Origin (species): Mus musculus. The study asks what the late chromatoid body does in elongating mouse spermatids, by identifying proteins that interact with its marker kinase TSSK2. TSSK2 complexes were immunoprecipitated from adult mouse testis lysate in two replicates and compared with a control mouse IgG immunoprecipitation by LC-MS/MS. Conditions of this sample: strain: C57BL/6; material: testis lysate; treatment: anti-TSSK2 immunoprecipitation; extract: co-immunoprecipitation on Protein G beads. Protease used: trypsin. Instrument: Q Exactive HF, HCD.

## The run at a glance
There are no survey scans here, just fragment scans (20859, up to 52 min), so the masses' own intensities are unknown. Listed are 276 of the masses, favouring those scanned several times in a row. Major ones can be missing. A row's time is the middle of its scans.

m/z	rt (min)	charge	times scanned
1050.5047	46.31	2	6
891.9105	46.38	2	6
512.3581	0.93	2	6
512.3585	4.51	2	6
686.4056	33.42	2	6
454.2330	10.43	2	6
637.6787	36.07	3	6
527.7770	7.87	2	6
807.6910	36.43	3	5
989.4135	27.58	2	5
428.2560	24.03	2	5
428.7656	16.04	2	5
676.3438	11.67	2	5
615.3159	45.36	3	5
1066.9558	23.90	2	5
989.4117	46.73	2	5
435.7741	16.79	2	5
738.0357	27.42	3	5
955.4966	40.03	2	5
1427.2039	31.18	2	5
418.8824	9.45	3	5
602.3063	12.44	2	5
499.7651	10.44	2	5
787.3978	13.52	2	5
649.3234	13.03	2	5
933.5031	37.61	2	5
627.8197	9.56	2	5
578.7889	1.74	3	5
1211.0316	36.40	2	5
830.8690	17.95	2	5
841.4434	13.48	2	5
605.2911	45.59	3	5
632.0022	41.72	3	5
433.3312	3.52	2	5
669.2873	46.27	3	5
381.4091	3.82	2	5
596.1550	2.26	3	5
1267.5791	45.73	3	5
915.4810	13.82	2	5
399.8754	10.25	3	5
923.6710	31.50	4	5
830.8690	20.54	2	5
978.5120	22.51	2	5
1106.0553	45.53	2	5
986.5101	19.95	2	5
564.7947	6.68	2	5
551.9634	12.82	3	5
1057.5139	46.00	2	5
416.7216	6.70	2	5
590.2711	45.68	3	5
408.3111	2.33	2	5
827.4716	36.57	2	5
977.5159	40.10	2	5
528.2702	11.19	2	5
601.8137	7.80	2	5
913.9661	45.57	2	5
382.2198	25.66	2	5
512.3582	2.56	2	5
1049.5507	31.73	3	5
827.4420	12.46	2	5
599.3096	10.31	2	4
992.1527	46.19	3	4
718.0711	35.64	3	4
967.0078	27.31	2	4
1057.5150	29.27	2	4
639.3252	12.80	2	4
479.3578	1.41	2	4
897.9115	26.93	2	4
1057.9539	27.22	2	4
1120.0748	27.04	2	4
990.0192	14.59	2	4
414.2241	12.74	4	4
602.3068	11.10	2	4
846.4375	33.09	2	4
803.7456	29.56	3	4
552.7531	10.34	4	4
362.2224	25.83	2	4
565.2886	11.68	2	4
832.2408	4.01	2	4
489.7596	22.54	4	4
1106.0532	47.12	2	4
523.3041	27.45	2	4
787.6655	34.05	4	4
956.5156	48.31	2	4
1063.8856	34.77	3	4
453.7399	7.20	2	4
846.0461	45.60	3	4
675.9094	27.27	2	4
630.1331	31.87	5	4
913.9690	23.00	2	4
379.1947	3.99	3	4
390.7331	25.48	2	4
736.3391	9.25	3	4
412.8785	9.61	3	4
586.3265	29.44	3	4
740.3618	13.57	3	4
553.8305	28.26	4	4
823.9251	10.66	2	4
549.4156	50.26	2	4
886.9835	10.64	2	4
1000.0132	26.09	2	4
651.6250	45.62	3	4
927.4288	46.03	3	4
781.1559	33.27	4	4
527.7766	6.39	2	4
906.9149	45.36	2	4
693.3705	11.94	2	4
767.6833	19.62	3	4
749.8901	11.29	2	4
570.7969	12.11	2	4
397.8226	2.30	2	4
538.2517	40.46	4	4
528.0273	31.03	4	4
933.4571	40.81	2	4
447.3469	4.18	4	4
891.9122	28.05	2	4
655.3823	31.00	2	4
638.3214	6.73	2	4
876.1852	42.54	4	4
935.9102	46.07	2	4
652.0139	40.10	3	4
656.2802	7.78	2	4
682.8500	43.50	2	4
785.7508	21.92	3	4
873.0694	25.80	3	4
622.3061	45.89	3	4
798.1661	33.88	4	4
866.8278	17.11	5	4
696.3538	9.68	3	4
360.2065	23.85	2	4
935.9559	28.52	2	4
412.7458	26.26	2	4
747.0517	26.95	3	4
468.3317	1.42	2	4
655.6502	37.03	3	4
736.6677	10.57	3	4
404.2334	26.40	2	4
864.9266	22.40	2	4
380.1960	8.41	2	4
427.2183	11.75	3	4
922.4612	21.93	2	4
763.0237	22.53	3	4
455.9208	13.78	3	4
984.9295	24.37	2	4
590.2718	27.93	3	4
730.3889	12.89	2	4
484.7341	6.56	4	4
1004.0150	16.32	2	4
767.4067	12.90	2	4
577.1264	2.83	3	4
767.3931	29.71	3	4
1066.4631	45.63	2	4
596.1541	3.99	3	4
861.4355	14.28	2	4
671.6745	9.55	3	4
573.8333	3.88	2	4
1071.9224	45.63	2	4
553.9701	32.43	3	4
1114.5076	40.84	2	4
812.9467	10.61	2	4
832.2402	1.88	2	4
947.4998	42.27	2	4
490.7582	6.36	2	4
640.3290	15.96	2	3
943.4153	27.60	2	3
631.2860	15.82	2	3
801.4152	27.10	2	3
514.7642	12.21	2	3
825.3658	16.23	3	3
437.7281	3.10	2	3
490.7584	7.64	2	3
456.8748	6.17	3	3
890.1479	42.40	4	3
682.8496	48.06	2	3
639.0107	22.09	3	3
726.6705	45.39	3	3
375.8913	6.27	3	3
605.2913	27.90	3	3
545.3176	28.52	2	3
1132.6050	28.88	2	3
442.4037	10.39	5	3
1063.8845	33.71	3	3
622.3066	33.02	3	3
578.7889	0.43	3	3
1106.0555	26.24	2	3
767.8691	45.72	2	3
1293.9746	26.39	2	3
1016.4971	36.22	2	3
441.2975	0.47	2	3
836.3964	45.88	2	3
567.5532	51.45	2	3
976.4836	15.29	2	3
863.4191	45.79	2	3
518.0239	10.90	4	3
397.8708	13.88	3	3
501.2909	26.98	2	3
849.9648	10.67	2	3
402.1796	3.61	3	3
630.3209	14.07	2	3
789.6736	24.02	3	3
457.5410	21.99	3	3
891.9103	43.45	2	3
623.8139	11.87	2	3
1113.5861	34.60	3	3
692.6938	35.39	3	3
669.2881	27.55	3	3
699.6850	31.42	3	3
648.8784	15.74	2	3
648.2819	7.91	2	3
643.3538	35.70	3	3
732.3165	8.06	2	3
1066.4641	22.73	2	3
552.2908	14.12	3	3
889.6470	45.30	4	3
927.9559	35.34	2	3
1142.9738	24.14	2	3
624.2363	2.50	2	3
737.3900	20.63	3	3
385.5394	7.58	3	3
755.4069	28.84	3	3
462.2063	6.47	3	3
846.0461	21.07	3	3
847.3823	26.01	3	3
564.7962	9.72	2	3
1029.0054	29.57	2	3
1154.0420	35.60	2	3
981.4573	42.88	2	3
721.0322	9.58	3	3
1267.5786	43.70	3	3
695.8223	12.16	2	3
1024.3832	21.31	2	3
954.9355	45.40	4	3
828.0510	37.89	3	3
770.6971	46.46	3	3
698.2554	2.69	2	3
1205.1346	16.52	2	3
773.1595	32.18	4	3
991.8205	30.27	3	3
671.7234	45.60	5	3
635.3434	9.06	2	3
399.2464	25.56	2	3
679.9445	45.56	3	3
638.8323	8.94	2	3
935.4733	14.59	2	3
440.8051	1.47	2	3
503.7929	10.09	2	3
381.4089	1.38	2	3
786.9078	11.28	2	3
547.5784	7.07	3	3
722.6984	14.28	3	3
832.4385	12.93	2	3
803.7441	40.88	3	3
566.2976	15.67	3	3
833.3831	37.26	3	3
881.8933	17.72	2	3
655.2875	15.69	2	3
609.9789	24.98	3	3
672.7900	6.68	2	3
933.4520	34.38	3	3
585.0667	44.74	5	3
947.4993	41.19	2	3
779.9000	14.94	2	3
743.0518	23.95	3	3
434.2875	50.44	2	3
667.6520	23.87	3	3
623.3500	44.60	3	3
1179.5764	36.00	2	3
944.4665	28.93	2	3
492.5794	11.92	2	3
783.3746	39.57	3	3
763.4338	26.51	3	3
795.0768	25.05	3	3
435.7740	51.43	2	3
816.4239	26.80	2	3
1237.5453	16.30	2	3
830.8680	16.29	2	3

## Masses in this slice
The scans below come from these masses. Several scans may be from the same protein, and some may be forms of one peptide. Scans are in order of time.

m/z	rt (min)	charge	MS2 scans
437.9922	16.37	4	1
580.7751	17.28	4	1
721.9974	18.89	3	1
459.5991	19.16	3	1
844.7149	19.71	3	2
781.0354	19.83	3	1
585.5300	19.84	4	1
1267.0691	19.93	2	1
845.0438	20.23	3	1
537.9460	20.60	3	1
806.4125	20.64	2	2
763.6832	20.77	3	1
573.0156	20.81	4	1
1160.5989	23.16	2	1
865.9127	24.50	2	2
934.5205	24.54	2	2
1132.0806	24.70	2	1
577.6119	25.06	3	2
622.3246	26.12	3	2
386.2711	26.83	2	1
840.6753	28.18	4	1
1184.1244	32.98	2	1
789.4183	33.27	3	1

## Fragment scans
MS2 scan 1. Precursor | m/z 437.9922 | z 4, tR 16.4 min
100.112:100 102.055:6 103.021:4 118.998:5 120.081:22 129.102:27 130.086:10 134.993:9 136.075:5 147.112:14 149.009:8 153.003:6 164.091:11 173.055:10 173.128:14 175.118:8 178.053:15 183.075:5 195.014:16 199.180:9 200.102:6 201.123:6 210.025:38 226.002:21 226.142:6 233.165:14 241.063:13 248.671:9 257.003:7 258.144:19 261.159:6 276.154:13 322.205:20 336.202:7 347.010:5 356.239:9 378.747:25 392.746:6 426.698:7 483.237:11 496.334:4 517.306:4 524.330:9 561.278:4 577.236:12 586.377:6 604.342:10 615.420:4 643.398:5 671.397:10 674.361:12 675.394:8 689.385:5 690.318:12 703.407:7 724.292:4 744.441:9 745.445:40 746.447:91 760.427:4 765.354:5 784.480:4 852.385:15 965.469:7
Marked peaks:
y1	147.112
y2	276.154
y6	765.354
y7	852.385
y7(2+)	426.698
y8	965.469
y8(2+)	483.237
b3	356.239
b5	524.330
b6	671.397
b6(2+)	336.202
b7	784.480
b7(2+)	392.746
y1-H2O	129.102
y1-NH3	130.086
y2-H2O	258.144
a5	496.334
a6	643.398
E immonium	102.055
F immonium	120.081
ID: ARKPAFILSSMRDEK (0.99)
Protein: 85/88 kDa calcium-independent phospholipase A2 (Pla2g6, P97819)

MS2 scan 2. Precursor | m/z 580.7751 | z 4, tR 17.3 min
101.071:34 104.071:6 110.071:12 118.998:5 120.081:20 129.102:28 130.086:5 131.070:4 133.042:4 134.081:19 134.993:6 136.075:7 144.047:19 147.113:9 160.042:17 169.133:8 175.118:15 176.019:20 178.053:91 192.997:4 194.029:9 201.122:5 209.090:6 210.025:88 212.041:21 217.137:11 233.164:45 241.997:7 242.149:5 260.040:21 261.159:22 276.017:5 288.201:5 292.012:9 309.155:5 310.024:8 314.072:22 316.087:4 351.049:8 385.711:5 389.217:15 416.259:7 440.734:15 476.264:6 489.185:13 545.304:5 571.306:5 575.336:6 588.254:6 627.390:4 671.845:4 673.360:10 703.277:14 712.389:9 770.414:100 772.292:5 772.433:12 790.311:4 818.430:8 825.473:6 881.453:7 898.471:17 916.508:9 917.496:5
Marked peaks:
y1	175.118
y4	476.264
y5	575.336
y6	712.389
y7	825.473
y13(2+)	671.845
b4	489.185
b5	588.254
b6	703.277
b7	790.311
H immonium	110.071
C(cam) immonium	133.042
ID: RGC[Carbamidomethyl]DVDSTSSSGNTALHVAVMR (0.90)
Protein: 85/88 kDa calcium-independent phospholipase A2 (Pla2g6, P97819)

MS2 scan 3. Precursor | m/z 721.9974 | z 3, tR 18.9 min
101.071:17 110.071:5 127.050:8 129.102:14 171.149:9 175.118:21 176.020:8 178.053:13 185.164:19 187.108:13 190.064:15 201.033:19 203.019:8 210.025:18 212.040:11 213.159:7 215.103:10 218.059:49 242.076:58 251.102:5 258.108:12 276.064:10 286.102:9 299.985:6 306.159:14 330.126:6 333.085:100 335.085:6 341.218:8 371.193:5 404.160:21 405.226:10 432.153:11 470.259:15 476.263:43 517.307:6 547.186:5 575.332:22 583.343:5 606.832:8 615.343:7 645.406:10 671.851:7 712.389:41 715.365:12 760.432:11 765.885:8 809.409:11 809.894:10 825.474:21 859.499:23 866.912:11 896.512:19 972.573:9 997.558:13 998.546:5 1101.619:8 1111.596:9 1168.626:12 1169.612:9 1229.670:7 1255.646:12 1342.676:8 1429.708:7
Compared with scan 2, the neutral mass is about 156.10 Da lighter. Shared peaks include scan 2's y1, y4, y5, y6, y7 and y13(2+). Shifted by that mass: that scan's b4 to 333.085 (b3 here), b5 to 432.153 (b4 here).
Marked peaks:
y1	175.118
y2	306.159
y3	405.226
y4	476.263
y5	575.332
y6	712.389
y7	825.474
y8	896.512
y9	997.558
y10	1111.596
y11	1168.626
y12	1255.646
y13	1342.676
y13(2+)	671.851
y14	1429.708
y14(2+)	715.365
y15(2+)	765.885
y16(2+)	809.409
y17(2+)	866.912
b2	218.059
b3	333.085
b4	432.153
a2	190.064
a4	404.160
internal DV-CO	187.108
internal DV	215.103
internal C[Carbamidomethyl]D	276.064
internal DVD	330.126
H immonium	110.071
ID: GC[Carbamidomethyl]DVDSTSSSGNTALHVAVMR (0.99)
Protein: 85/88 kDa calcium-independent phospholipase A2 (Pla2g6, P97819)
Probably mixed in: VIQEIVDKSGVVR, 2+, precursor 721.42. Ions: b2 213.159, b3 341.218, b4 470.259, y5 517.307, b5 583.343, y6 645.406, y7 760.432, y8 859.499, y10 1101.619

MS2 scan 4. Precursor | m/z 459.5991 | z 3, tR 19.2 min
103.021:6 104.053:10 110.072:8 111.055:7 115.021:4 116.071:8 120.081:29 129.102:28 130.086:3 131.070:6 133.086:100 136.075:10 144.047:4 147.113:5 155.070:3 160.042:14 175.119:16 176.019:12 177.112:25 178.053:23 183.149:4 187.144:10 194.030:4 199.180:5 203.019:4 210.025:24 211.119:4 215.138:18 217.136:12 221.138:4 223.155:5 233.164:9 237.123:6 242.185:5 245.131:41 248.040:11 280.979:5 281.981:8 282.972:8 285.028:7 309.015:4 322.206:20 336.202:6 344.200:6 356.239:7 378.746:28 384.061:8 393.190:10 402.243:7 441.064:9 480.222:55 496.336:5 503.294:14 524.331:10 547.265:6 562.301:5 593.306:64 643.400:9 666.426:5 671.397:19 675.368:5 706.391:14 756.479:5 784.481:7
Compared with scan 1, the neutral mass is about 372.16 Da lighter. Recurring here: scan 1's b3, b5, b6, b6(2+) and b7. Shifted by that mass: that scan's y6 to 393.190 (y3 here), y7 to 480.222 (y4 here), y8 to 593.306 (y5 here).
Marked peaks:
y1	175.119
y3	393.190
y4	480.222
y5	593.306
y6	706.391
b3	356.239
b5	524.331
b6	671.397
b6(2+)	336.202
b7	784.481
b2-NH3	211.119
a5	496.336
a6	643.400
M immonium	104.053
F immonium	120.081
ID: ARKPAFILSSMR (0.99)
Protein: 85/88 kDa calcium-independent phospholipase A2 (Pla2g6, P97819)

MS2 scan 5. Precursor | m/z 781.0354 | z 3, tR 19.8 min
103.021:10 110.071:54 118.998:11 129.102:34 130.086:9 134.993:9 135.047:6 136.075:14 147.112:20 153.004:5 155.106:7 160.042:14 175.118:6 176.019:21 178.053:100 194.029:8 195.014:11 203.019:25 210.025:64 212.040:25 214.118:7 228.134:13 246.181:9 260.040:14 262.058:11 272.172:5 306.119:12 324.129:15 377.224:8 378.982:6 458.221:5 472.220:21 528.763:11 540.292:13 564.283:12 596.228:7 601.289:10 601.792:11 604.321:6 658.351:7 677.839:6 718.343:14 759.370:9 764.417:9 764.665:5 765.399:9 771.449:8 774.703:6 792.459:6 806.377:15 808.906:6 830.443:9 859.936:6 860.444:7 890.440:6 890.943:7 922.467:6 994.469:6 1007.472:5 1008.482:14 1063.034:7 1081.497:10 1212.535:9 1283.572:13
Marked peaks:
y1	147.112
y2	246.181
y3	377.224
y8	994.469
y9	1081.497
y10	1212.535
y11	1283.572
y18(2+)	1008.482
y19(3+)	718.343
b3	324.129
b8	806.377
b9(2+)	472.220
b10(2+)	528.763
b11(2+)	564.283
y1-H2O	129.102
y1-NH3	130.086
b3-H2O	306.119
H immonium	110.071
ID: GEHGNTPLHLAMSKDNMEMVK picked at isotope +2 (0.99)
Protein: 85/88 kDa calcium-independent phospholipase A2 (Pla2g6, P97819)

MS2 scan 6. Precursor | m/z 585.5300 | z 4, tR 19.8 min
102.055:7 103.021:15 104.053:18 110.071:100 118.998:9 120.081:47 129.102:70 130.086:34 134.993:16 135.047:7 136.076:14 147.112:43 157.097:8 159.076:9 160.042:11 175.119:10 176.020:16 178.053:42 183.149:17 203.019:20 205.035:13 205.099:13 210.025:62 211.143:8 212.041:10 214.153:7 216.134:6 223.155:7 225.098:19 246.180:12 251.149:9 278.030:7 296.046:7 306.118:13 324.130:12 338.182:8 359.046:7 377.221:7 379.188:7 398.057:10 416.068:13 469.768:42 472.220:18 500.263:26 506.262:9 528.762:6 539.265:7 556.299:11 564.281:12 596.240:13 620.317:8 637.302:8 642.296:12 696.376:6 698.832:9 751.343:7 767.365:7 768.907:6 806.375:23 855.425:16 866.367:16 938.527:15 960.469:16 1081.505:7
Marked peaks:
y1	147.112
y2	246.180
y3	377.221
y4	506.262
y5	637.302
y6	751.343
y7	866.367
y9	1081.505
y11(2+)	642.296
y12(2+)	698.832
y13(2+)	767.365
b3	324.130
b6	596.240
b8	806.375
b9(2+)	472.220
b10(2+)	528.762
b11(2+)	564.281
y1-H2O	129.102
y1-NH3	130.086
b3-H2O	306.118
a2	159.076
E immonium	102.055
M immonium	104.053
H immonium	110.071
ID: GEHGNTPLHLAMSKDNMEMVK (0.99)
Protein: 85/88 kDa calcium-independent phospholipase A2 (Pla2g6, P97819)

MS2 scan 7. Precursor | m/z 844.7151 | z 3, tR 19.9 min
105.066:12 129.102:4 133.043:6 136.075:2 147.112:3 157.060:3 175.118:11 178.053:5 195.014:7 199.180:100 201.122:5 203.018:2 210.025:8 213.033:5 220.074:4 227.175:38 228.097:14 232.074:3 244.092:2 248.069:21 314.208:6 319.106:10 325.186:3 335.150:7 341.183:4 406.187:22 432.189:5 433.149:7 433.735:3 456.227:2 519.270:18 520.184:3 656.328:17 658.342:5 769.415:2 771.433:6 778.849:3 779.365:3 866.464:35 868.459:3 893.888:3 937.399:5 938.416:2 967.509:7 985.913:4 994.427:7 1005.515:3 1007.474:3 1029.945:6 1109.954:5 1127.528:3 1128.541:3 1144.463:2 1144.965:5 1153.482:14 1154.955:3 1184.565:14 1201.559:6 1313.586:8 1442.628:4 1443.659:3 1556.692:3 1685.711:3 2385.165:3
Marked peaks:
y1	175.118
y2	335.150
y3	406.187
y4	519.270
y5	656.328
y6	769.415
y7	866.464
y7(2+)	433.735
y8	967.509
y9	1127.528
y10	1184.565
y11	1313.586
y12	1442.628
y13	1556.692
y13(2+)	778.849
y14	1685.711
y15(2+)	893.888
y16(2+)	937.399
y17(2+)	994.427
y18(2+)	1029.945
y19(2+)	1109.954
y20(2+)	1153.482
b2	227.175
b3	314.208
y17-NH3(2+)	985.913
y20-H2O(2+)	1144.463
y20-NH3(2+)	1144.965
b4-H2O	456.227
a2	199.180
internal IS	201.122
internal SC[Carbamidomethyl]-CO	220.074
internal C[Carbamidomethyl]A	232.074
internal EN	244.092
internal SC[Carbamidomethyl]	248.069
internal SC[Carbamidomethyl]A	319.106
internal ISC[Carbamidomethyl]A	432.189
internal SC[Carbamidomethyl]AN	433.149
C(cam) immonium	133.043
ID: IISC[Carbamidomethyl]ANSTENEEGC[Carbamidomethyl]TPLHLAC[Carbamidomethyl]R (0.99)
Protein: 85/88 kDa calcium-independent phospholipase A2 (Pla2g6, P97819)

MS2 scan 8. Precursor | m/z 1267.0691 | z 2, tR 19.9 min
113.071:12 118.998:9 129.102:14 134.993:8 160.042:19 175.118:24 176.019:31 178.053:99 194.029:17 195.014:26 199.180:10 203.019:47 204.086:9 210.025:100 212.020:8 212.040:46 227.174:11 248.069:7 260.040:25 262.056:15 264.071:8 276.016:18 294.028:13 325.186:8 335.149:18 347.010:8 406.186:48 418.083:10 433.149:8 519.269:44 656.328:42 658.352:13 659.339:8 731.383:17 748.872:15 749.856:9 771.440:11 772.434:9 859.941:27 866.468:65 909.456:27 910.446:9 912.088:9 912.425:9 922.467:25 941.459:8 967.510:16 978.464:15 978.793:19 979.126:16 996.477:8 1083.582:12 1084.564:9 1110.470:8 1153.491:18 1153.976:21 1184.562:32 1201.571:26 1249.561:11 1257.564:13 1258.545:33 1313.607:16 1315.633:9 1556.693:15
Marked peaks:
y1	175.118
y2	335.149
y3	406.186
y4	519.269
y5	656.328
y7	866.468
y8	967.510
y10	1184.562
y11	1313.607
y13	1556.693
y20(2+)	1153.491
b2	227.174
a2	199.180
p-H2O(2+)	1257.564
internal SC[Carbamidomethyl]AN	433.149
ID: IISC[Carbamidomethyl]ANSTENEEGC[Carbamidomethyl]TPLHLAC[Carbamidomethyl]R picked at isotope +1 (0.95)
Protein: 85/88 kDa calcium-independent phospholipase A2 (Pla2g6, P97819)

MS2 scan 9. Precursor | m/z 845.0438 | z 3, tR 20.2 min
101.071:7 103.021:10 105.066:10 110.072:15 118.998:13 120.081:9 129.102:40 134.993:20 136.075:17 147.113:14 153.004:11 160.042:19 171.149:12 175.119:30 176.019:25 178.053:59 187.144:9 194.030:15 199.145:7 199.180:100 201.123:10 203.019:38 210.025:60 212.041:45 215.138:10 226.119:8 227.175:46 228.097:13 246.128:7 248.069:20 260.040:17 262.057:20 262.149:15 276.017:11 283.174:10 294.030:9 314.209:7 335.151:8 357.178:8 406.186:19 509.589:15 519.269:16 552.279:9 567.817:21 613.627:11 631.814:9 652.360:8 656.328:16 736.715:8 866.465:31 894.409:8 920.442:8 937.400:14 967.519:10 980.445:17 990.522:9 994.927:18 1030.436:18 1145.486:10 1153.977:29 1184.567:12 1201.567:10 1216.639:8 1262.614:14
Compared with scan 7, the neutral mass is about 0.99 Da heavier. Shared peaks include scan 7's y2, y3, y4, y5, y7, y8, y10 and y16(2+). Moved by the same mass, divided by the ion's charge: that scan's y17(2+) to 994.927, y18(2+) to 1030.436, y20(2+) to 1153.977.
Marked peaks:
y1	175.119
y2	335.151
y3	406.186
y4	519.269
y5	656.328
y7	866.465
y8	967.519
y10	1184.567
y16(2+)	937.400
y17(2+)	994.927
y18(2+)	1030.436
y20(2+)	1153.977
b2	227.175
b3	314.209
a2	199.180
H immonium	110.072
ID: IISC[Carbamidomethyl]AN[Deamidated]STENEEGC[Carbamidomethyl]TPLHLAC[Carbamidomethyl]R (0.85); alternatively IISC[Carbamidomethyl]ANSTEN[Deamidated]EEGC[Carbamidomethyl]TPLHLAC[Carbamidomethyl]R (0.10)
These differ only in where the modification sits.
Protein: 85/88 kDa calcium-independent phospholipase A2 (Pla2g6, P97819)

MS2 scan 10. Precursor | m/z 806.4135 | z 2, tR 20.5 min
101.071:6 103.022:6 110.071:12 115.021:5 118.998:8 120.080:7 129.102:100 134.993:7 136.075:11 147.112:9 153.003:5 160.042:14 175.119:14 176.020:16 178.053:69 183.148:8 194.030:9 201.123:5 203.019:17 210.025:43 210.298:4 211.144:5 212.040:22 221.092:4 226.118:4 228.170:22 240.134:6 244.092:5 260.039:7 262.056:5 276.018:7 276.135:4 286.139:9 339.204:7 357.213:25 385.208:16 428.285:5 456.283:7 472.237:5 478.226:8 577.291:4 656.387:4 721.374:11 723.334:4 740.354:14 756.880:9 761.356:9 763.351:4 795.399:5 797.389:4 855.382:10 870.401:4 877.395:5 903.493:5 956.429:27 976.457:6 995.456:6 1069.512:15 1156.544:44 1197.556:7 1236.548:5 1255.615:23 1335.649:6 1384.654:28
Marked peaks:
y1	175.119
y4	478.226
y5	577.291
y6	740.354
y7	855.382
y8	956.429
y9	1069.512
y10	1156.544
y11	1255.615
y12	1384.654
y13(2+)	756.880
b2	228.170
b3	357.213
b4	456.283
y6-NH3	723.334
b2-NH3	211.144
b3-H2O	339.204
a4	428.285
Y immonium	136.075
ID: VKEVSLTDYVSSER (0.99)
Protein: 85/88 kDa calcium-independent phospholipase A2 (Pla2g6, P97819)

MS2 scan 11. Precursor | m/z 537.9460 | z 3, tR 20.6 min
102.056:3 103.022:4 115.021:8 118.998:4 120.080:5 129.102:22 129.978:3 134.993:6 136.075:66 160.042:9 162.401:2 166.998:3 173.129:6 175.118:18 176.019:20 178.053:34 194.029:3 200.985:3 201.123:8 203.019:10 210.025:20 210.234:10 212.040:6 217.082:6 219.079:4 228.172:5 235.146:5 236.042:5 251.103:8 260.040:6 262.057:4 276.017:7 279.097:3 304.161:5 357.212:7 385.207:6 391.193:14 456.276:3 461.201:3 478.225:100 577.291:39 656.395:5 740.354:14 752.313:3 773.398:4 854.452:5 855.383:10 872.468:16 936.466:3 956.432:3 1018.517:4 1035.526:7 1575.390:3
Same neutral mass as scan 10, at another charge and at about the same time. Recurring here: scan 10's b3, b4, y1, y4, y5, y6, y7 and y8.
Marked peaks:
y1	175.118
y2	304.161
y3	391.193
y4	478.225
y5	577.291
y6	740.354
y7	855.383
y8	956.432
b2	228.172
b3	357.212
b4	456.276
b6	656.395
b8	872.468
b9	1035.526
y4-NH3	461.201
b8-H2O	854.452
internal SL-CO	173.129
internal SL	201.123
internal TD	217.082
internal DY-CO	251.103
internal DY	279.097
E immonium	102.056
Y immonium	136.075
ID: VKEVSLTDYVSSER (0.98)
Protein: 85/88 kDa calcium-independent phospholipase A2 (Pla2g6, P97819)

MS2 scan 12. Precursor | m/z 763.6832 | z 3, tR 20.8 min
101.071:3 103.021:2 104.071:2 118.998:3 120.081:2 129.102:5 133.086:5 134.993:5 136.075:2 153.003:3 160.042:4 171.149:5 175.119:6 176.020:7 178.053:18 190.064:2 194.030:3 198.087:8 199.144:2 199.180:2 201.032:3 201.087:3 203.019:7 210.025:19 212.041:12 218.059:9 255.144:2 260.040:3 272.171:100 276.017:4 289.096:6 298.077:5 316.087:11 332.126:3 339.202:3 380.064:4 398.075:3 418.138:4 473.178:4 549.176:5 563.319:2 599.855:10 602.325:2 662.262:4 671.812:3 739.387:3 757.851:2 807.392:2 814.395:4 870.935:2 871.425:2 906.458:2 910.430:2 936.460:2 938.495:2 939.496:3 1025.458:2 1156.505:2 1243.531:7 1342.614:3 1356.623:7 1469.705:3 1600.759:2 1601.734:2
Marked peaks:
y1	175.119
y2	272.171
y5	602.325
y6	739.387
y13(2+)	757.851
y14(2+)	814.395
y15(2+)	870.935
y16(2+)	936.460
b2	218.059
b3	289.096
b4	418.138
b5	549.176
b6	662.262
y2-NH3	255.144
a2	190.064
internal AE	201.087
internal AEM	332.126
Q immonium	101.071
ID: GC[Carbamidomethyl]AEMIISMDSNQIHSKDPR (0.99)
Protein: 85/88 kDa calcium-independent phospholipase A2 (Pla2g6, P97819)

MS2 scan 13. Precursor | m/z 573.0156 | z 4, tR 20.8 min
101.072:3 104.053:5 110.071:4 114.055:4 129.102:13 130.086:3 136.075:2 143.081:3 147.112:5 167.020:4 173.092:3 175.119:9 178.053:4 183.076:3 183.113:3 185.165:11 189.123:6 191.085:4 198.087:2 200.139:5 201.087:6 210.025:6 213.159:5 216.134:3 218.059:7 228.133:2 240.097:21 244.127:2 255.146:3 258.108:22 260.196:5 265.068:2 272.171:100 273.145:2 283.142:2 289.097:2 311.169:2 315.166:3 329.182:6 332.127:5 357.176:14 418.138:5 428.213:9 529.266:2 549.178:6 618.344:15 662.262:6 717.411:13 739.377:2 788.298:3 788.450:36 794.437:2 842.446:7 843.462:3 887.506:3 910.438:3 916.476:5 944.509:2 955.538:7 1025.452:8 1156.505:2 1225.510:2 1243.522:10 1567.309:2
Same neutral mass as scan 12, at another charge and at about the same time. The peaks in common include scan 12's b2, b3, b4, b5, b6, y1, y2 and y6.
Marked peaks:
y1	175.119
y2	272.171
y6	739.377
b2	218.059
b3	289.097
b4	418.138
b5	549.178
b6	662.262
y2-NH3	255.146
internal AEM	332.127
internal SKDP	428.213
Q immonium	101.072
M immonium	104.053
H immonium	110.071
ID: GC[Carbamidomethyl]AEMIISMDSNQIHSKDPR (0.90)
Protein: 85/88 kDa calcium-independent phospholipase A2 (Pla2g6, P97819)

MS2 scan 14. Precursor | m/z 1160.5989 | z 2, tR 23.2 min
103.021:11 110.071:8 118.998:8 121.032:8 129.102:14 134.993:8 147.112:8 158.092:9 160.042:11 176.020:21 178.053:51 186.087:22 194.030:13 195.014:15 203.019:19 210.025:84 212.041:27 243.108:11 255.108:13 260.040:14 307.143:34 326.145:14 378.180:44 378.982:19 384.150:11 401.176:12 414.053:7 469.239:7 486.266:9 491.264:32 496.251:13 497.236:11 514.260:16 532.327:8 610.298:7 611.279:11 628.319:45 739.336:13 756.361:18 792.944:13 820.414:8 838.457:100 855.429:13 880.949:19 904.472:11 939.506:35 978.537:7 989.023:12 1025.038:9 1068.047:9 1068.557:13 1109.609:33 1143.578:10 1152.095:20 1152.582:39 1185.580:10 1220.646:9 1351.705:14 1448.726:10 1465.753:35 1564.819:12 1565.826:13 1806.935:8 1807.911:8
Marked peaks:
y1	147.112
y2	307.143
y3	378.180
y4	491.264
y5	628.319
y7	838.457
y8	939.506
y10	1109.609
y12	1351.705
y13	1465.753
y14	1564.819
y16	1806.935
y18(2+)	989.023
y20(2+)	1068.047
b2	186.087
b5	401.176
b6	514.260
b8	756.361
b9	855.429
y1-H2O	129.102
y11-NH3	1220.646
y13-NH3	1448.726
b3-H2O	255.108
b4-H2O	326.145
b5-NH3	384.150
b6-H2O	496.251
b6-NH3	497.236
b7-H2O	610.298
b7-NH3	611.279
b8-NH3	739.336
a2	158.092
a6	486.266
internal NQ	243.108
H immonium	110.071
y20(2+) iso1	1068.557
y14 iso1	1565.826
ID: NASAGLNQVNNQGLTPLHLAC[Carbamidomethyl]K (0.99)
Protein: 85/88 kDa calcium-independent phospholipase A2 (Pla2g6, P97819)

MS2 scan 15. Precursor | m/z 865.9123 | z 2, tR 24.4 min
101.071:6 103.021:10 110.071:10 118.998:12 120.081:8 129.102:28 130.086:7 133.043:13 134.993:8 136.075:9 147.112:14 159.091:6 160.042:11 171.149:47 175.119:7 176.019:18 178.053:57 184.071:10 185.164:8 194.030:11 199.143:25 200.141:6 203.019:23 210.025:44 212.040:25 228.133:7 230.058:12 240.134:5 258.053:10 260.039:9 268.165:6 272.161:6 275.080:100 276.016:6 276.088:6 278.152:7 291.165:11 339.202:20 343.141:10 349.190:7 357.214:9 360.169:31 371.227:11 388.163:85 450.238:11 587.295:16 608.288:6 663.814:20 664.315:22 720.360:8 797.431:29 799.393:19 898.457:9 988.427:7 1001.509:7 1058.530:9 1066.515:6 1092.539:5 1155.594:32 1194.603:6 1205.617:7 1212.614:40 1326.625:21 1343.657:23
Marked peaks:
y1	147.112
y2	278.152
y3	349.190
y4	450.238
y5	587.295
y7	797.431
y11	1155.594
y12	1212.614
y13	1343.657
b2	275.080
b3	388.163
y1-H2O	129.102
y1-NH3	130.086
y12-H2O	1194.603
y13-NH3	1326.625
y13-NH3(2+)	663.814
y14-NH3(2+)	720.360
b2-NH3	258.053
a1	133.043
a3	360.169
internal NI-CO	200.141
internal NI	228.133
internal MGPG	343.141
H immonium	110.071
F immonium	120.081
y13-NH3(2+) iso1	664.315
ID: C[Carbamidomethyl]NIMGPGGFPIHTAMK (0.99)
Protein: 85/88 kDa calcium-independent phospholipase A2 (Pla2g6, P97819)

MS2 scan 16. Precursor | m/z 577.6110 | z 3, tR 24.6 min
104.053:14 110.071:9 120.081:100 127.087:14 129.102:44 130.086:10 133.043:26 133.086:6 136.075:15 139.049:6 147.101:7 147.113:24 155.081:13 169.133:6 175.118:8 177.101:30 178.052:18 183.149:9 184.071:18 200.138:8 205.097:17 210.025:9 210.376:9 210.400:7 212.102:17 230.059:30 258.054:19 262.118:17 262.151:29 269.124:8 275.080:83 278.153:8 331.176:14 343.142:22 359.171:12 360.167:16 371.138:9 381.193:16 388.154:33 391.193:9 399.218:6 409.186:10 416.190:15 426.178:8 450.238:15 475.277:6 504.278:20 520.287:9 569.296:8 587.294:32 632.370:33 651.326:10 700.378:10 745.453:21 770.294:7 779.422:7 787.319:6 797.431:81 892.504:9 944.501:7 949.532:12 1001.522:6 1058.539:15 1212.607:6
Same neutral mass as scan 15, in a different charge state and at about the same time. Recurring here: that scan's b2, y1, y2, y4, y5, y7 and y12.
Marked peaks:
y1	147.113
y2	278.153
y4	450.238
y5	587.294
y6	700.378
y7	797.431
y7(2+)	399.218
y8	944.501
y9	1001.522
y10	1058.539
y12	1212.607
b2	275.080
b8	787.319
y1-H2O	129.102
y1-NH3	130.086
y7-H2O	779.422
b2-NH3	258.054
b3-NH3	371.138
b8-NH3	770.294
a1	133.043
a3	360.167
internal GP-CO	127.087
internal GP	155.081
internal GPG	212.102
internal GPGG	269.124
internal MGPG	343.142
internal NIM	359.171
internal PIHTA	520.287
internal PIHTAM	651.326
M immonium	104.053
H immonium	110.071
F immonium	120.081
ID: C[Carbamidomethyl]NIMGPGGFPIHTAMK (0.99)
Protein: 85/88 kDa calcium-independent phospholipase A2 (Pla2g6, P97819)
Probably mixed in: GFGFIKLESR, 2+, precursor 577.32. Ions: y1 175.118, b2 205.097, b3 262.118, y2 262.151, y3 391.193, b4 409.186, y4 504.278, y5 632.370, y6 745.453

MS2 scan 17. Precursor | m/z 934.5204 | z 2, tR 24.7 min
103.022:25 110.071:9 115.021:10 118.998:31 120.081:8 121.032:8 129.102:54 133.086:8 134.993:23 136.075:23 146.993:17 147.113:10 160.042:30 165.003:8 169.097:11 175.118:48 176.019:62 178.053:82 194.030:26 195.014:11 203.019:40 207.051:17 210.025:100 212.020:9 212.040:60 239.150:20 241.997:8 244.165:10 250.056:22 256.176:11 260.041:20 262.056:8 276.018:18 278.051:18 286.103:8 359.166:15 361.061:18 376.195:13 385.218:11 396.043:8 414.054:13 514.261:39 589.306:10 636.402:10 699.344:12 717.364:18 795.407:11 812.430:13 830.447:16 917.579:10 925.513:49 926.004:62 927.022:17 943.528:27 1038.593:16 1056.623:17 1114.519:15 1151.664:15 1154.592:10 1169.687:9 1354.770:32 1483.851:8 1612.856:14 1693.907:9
Marked peaks:
y1	175.118
y3	376.195
y5	589.306
y6	717.364
y7	830.447
y8	943.528
y9	1056.623
y10	1169.687
y12	1354.770
y13	1483.851
y14	1612.856
b2	256.176
b3	385.218
b4	514.261
b6	699.344
b7	812.430
b8	925.513
b9	1038.593
b10	1151.664
b15	1693.907
y3-NH3	359.166
b2-NH3	239.150
b7-NH3	795.407
p-NH3(2+)	926.004
ID: VREEGQLILLQNVSNR (0.99)
Protein: 85/88 kDa calcium-independent phospholipase A2 (Pla2g6, P97819)

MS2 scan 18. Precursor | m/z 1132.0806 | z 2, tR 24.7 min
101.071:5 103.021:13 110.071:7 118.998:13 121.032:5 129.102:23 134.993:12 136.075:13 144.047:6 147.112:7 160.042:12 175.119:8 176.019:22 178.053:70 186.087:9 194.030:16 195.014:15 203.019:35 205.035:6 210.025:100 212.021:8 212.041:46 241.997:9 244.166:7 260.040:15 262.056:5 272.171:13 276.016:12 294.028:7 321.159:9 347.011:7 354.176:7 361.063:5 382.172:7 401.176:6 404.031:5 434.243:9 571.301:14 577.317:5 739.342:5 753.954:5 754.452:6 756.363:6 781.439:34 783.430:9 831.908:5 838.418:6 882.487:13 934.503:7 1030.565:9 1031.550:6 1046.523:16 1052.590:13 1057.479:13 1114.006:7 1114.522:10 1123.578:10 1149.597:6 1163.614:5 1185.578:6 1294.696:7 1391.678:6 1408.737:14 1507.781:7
Against scan 14, the neutral mass is about 57.04 Da lighter. Recurring here: that scan's b2, b5, b8 and y1. Shifted by that mass: that scan's y8 to 882.487, y10 to 1052.590, y12 to 1294.696, y13 to 1408.737.
Marked peaks:
y1	147.112
y3	321.159
y4	434.243
y5	571.301
y7	781.439
y8	882.487
y10	1052.590
y12	1294.696
y13	1408.737
b2	186.087
b5	401.176
b8	756.363
y1-H2O	129.102
y11-NH3	1163.614
b8-NH3	739.342
p-NH3(2+)	1123.578
Q immonium	101.071
H immonium	110.071
ID: NASAGLNQVNNQGLTPLHLACK (0.99)
Protein: 85/88 kDa calcium-independent phospholipase A2 (Pla2g6, P97819)

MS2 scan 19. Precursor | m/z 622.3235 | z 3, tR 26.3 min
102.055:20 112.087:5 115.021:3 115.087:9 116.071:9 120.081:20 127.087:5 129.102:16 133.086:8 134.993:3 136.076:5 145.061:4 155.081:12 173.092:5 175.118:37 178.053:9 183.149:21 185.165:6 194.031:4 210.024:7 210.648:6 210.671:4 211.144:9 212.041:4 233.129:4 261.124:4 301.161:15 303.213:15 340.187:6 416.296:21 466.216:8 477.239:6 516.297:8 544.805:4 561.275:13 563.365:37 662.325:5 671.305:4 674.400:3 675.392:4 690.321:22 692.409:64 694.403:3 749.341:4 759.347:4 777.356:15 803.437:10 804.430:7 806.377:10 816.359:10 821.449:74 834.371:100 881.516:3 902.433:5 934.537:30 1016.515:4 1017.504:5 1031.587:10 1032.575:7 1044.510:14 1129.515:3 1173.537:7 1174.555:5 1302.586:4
Marked peaks:
y1	175.118
y2	303.213
y3	416.296
y4	563.365
y5	692.409
y6	821.449
y7	934.537
y8	1031.587
y8(2+)	516.297
y9(2+)	544.805
b2	145.061
b3	301.161
b5	561.275
b6	690.321
b7	777.356
b8	834.371
b9(2+)	466.216
b10	1044.510
b11	1173.537
b12	1302.586
y5-H2O	674.400
y6-H2O	803.437
y6-NH3	804.430
b7-H2O	759.347
b8-H2O	816.359
a6	662.325
a8	806.377
a10	1016.515
internal GP-CO	127.087
internal GP	155.081
internal PL-CO	183.149
internal PL	211.144
internal PY-CO	233.129
internal PY	261.124
internal PLE	340.187
E immonium	102.055
R-NH3 immonium	112.087
F immonium	120.081
Y immonium	136.076
ID: GSRPYESGPLEEFLKR (0.99)
Protein: 85/88 kDa calcium-independent phospholipase A2 (Pla2g6, P97819)

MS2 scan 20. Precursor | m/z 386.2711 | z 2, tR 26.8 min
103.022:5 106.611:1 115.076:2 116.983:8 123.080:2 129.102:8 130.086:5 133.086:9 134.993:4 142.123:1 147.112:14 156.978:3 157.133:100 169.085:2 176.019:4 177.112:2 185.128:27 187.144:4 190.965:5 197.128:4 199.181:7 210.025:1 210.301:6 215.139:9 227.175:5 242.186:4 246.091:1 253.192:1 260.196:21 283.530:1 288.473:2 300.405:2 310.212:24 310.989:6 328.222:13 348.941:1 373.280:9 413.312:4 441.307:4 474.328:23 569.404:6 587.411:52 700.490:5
Marked peaks:
y1	147.112
y2	260.196
y3	373.280
y4	474.328
y5	587.411
y6	700.490
b2	185.128
y1-H2O	129.102
y1-NH3	130.086
y2-H2O	242.186
y5-H2O	569.404
a2	157.133
internal LT-CO	187.144
internal LT-H2O	197.128
internal LL-CO	199.181
internal LT	215.139
internal LL	227.175
internal LLT-H2O	310.212
internal LLT	328.222
internal LLTL	441.307
ID: ALLTLLK (0.99)
Protein: 85/88 kDa calcium-independent phospholipase A2 (Pla2g6, P97819)

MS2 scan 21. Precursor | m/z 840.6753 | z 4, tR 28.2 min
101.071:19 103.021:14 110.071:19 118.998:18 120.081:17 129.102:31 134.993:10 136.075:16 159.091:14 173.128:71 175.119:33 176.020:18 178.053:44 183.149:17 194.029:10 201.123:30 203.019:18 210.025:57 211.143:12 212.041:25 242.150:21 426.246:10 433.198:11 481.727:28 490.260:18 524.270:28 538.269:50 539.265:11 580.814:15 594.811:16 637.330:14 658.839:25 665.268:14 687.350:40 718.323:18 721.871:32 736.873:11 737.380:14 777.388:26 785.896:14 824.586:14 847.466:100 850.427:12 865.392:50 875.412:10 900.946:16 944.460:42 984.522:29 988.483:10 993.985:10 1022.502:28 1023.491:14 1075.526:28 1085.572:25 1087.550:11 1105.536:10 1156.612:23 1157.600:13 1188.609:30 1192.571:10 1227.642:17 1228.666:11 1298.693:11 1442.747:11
Marked peaks:
y1	175.119
y4	490.260
y5	637.330
y7	847.466
y8	984.522
y9	1085.572
y10	1156.612
y11	1227.642
y12	1298.693
y14	1442.747
y14(2+)	721.871
y15(2+)	785.896
y15(3+)	524.270
y16(2+)	850.427
y17(2+)	900.946
y18(2+)	944.460
y19(2+)	993.985
y20(2+)	1022.502
b2	201.123
b7	718.323
b8	865.392
b8(2+)	433.198
b9(2+)	481.727
b10	1075.526
b10(2+)	538.269
b11	1188.609
b11(2+)	594.811
b12(2+)	658.839
b13(2+)	687.350
y15-NH3(2+)	777.388
a2	173.128
internal PI-CO	183.149
internal PI	211.143
internal IQ	242.150
Q immonium	101.071
H immonium	110.071
F immonium	120.081
ID: TVGADHHFPIIQGVSTEQGSAAATHPLFSLDR (0.99)
Protein: 85/88 kDa calcium-independent phospholipase A2 (Pla2g6, P97819)

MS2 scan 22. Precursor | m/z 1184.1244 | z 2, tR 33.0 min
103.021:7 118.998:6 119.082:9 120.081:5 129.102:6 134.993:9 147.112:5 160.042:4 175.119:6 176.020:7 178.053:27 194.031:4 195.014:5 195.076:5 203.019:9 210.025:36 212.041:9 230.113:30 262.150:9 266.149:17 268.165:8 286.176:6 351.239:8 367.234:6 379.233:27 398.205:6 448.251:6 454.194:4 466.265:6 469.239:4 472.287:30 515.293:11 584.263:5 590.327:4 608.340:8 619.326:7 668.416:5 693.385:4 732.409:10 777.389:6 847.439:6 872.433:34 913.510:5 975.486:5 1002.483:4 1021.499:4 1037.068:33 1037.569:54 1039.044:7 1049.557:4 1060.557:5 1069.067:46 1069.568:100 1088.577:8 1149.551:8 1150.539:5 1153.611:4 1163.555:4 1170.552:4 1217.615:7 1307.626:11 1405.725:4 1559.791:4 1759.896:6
Marked peaks:
y1	175.119
y2	262.150
y4	472.287
y5	619.326
y6	732.409
y7	847.439
y8	975.486
y9	1088.577
y10	1217.615
y19(2+)	1069.067
b2	230.113
b6	608.340
y10-CH4SO	1153.611
y19-CH4SO(2+)	1037.068
y19-NH3(2+)	1060.557
b6-H2O	590.327
internal PPA	266.149
internal PPAI	379.233
internal PPAIS	466.265
y19-CH4SO(2+) iso1	1037.569
y19(2+) iso1	1069.568
ID: TQPPAISLNNLELQDLM[Oxidation]PISR picked at isotope +1 (0.60); alternatively TQPPAISLN[Deamidated]NLELQDLM[Oxidation]PISR (0.20); alternatively TQPPAISLNN[Deamidated]LELQDLM[Oxidation]PISR (0.20)
Deamidation and a 13C precursor both add about 1 Da.
Protein: 85/88 kDa calcium-independent phospholipase A2 (Pla2g6, P97819)

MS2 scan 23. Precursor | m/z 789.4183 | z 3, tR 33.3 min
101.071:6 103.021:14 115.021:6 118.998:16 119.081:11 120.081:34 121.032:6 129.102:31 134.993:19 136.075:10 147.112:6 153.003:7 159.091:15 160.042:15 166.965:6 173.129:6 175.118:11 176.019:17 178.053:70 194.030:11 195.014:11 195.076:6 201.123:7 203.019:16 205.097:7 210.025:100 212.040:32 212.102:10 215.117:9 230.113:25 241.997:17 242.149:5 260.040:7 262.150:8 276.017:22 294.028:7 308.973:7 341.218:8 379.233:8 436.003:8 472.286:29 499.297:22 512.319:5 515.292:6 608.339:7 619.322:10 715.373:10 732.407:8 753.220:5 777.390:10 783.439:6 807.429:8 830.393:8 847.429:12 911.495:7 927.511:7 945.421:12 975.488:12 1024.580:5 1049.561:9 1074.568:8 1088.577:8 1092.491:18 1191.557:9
Marked peaks:
y1	175.118
y2	262.150
y4	472.286
y5	619.322
y6	732.407
y7	847.429
y8	975.488
y9	1088.577
b2	230.113
b6	608.339
y6-NH3	715.373
y8-CH4SO	911.495
y9-CH4SO	1024.580
b2-H2O	212.102
Q immonium	101.071
ID: TQPPAISLNNLELQDLM[Oxidation]PISR (0.99)
Protein: 85/88 kDa calcium-independent phospholipase A2 (Pla2g6, P97819)

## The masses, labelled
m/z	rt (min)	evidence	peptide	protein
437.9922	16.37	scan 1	ARKPAFILSSMRDEK	Pla2g6
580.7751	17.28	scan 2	RGC[Carbamidomethyl]DVDSTSSSGNTALHVAVMR	Pla2g6
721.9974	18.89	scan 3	GC[Carbamidomethyl]DVDSTSSSGNTALHVAVMR	Pla2g6
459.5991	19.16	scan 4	ARKPAFILSSMR	Pla2g6
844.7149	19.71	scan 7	IISC[Carbamidomethyl]ANSTENEEGC[Carbamidomethyl]TPLHLAC[Carbamidomethyl]R	Pla2g6
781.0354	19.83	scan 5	GEHGNTPLHLAMSKDNMEMVK picked at isotope +2	Pla2g6
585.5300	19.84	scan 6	GEHGNTPLHLAMSKDNMEMVK	Pla2g6
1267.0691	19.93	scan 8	IISC[Carbamidomethyl]ANSTENEEGC[Carbamidomethyl]TPLHLAC[Carbamidomethyl]R picked at isotope +1	Pla2g6
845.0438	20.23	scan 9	IISC[Carbamidomethyl]AN[Deamidated]STENEEGC[Carbamidomethyl]TPLHLAC[Carbamidomethyl]R (site uncertain)	Pla2g6
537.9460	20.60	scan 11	VKEVSLTDYVSSER	Pla2g6
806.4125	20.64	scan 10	VKEVSLTDYVSSER	Pla2g6
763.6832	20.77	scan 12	GC[Carbamidomethyl]AEMIISMDSNQIHSKDPR	Pla2g6
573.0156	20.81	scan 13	GC[Carbamidomethyl]AEMIISMDSNQIHSKDPR	Pla2g6
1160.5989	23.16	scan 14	NASAGLNQVNNQGLTPLHLAC[Carbamidomethyl]K	Pla2g6
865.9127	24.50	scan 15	C[Carbamidomethyl]NIMGPGGFPIHTAMK	Pla2g6
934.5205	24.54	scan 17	VREEGQLILLQNVSNR	Pla2g6
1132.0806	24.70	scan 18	NASAGLNQVNNQGLTPLHLACK	Pla2g6
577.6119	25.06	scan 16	C[Carbamidomethyl]NIMGPGGFPIHTAMK	Pla2g6
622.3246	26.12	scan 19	GSRPYESGPLEEFLKR	Pla2g6
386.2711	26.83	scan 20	ALLTLLK	Pla2g6
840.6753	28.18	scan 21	TVGADHHFPIIQGVSTEQGSAAATHPLFSLDR	Pla2g6
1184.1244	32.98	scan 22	TQPPAISLNNLELQDLM[Oxidation]PISR picked at isotope +1 (uncertain)	Pla2g6
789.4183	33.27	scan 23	TQPPAISLNNLELQDLM[Oxidation]PISR	Pla2g6

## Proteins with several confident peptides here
- Scans 1, 2, 3, 4, 5, 6, 7, 8, 9, 10, 11, 12, 13, 14, 15, 16, 17, 18, 19, 20, 21, 22 and 23: 15 peptides of 85/88 kDa calcium-independent phospholipase A2 (Pla2g6, P97819). These scans cover residues 24-53, 140-161, 208-229, 246-261, 266-285, 306-327, 347-367, 401-475 and 552-567 of its 807 residues.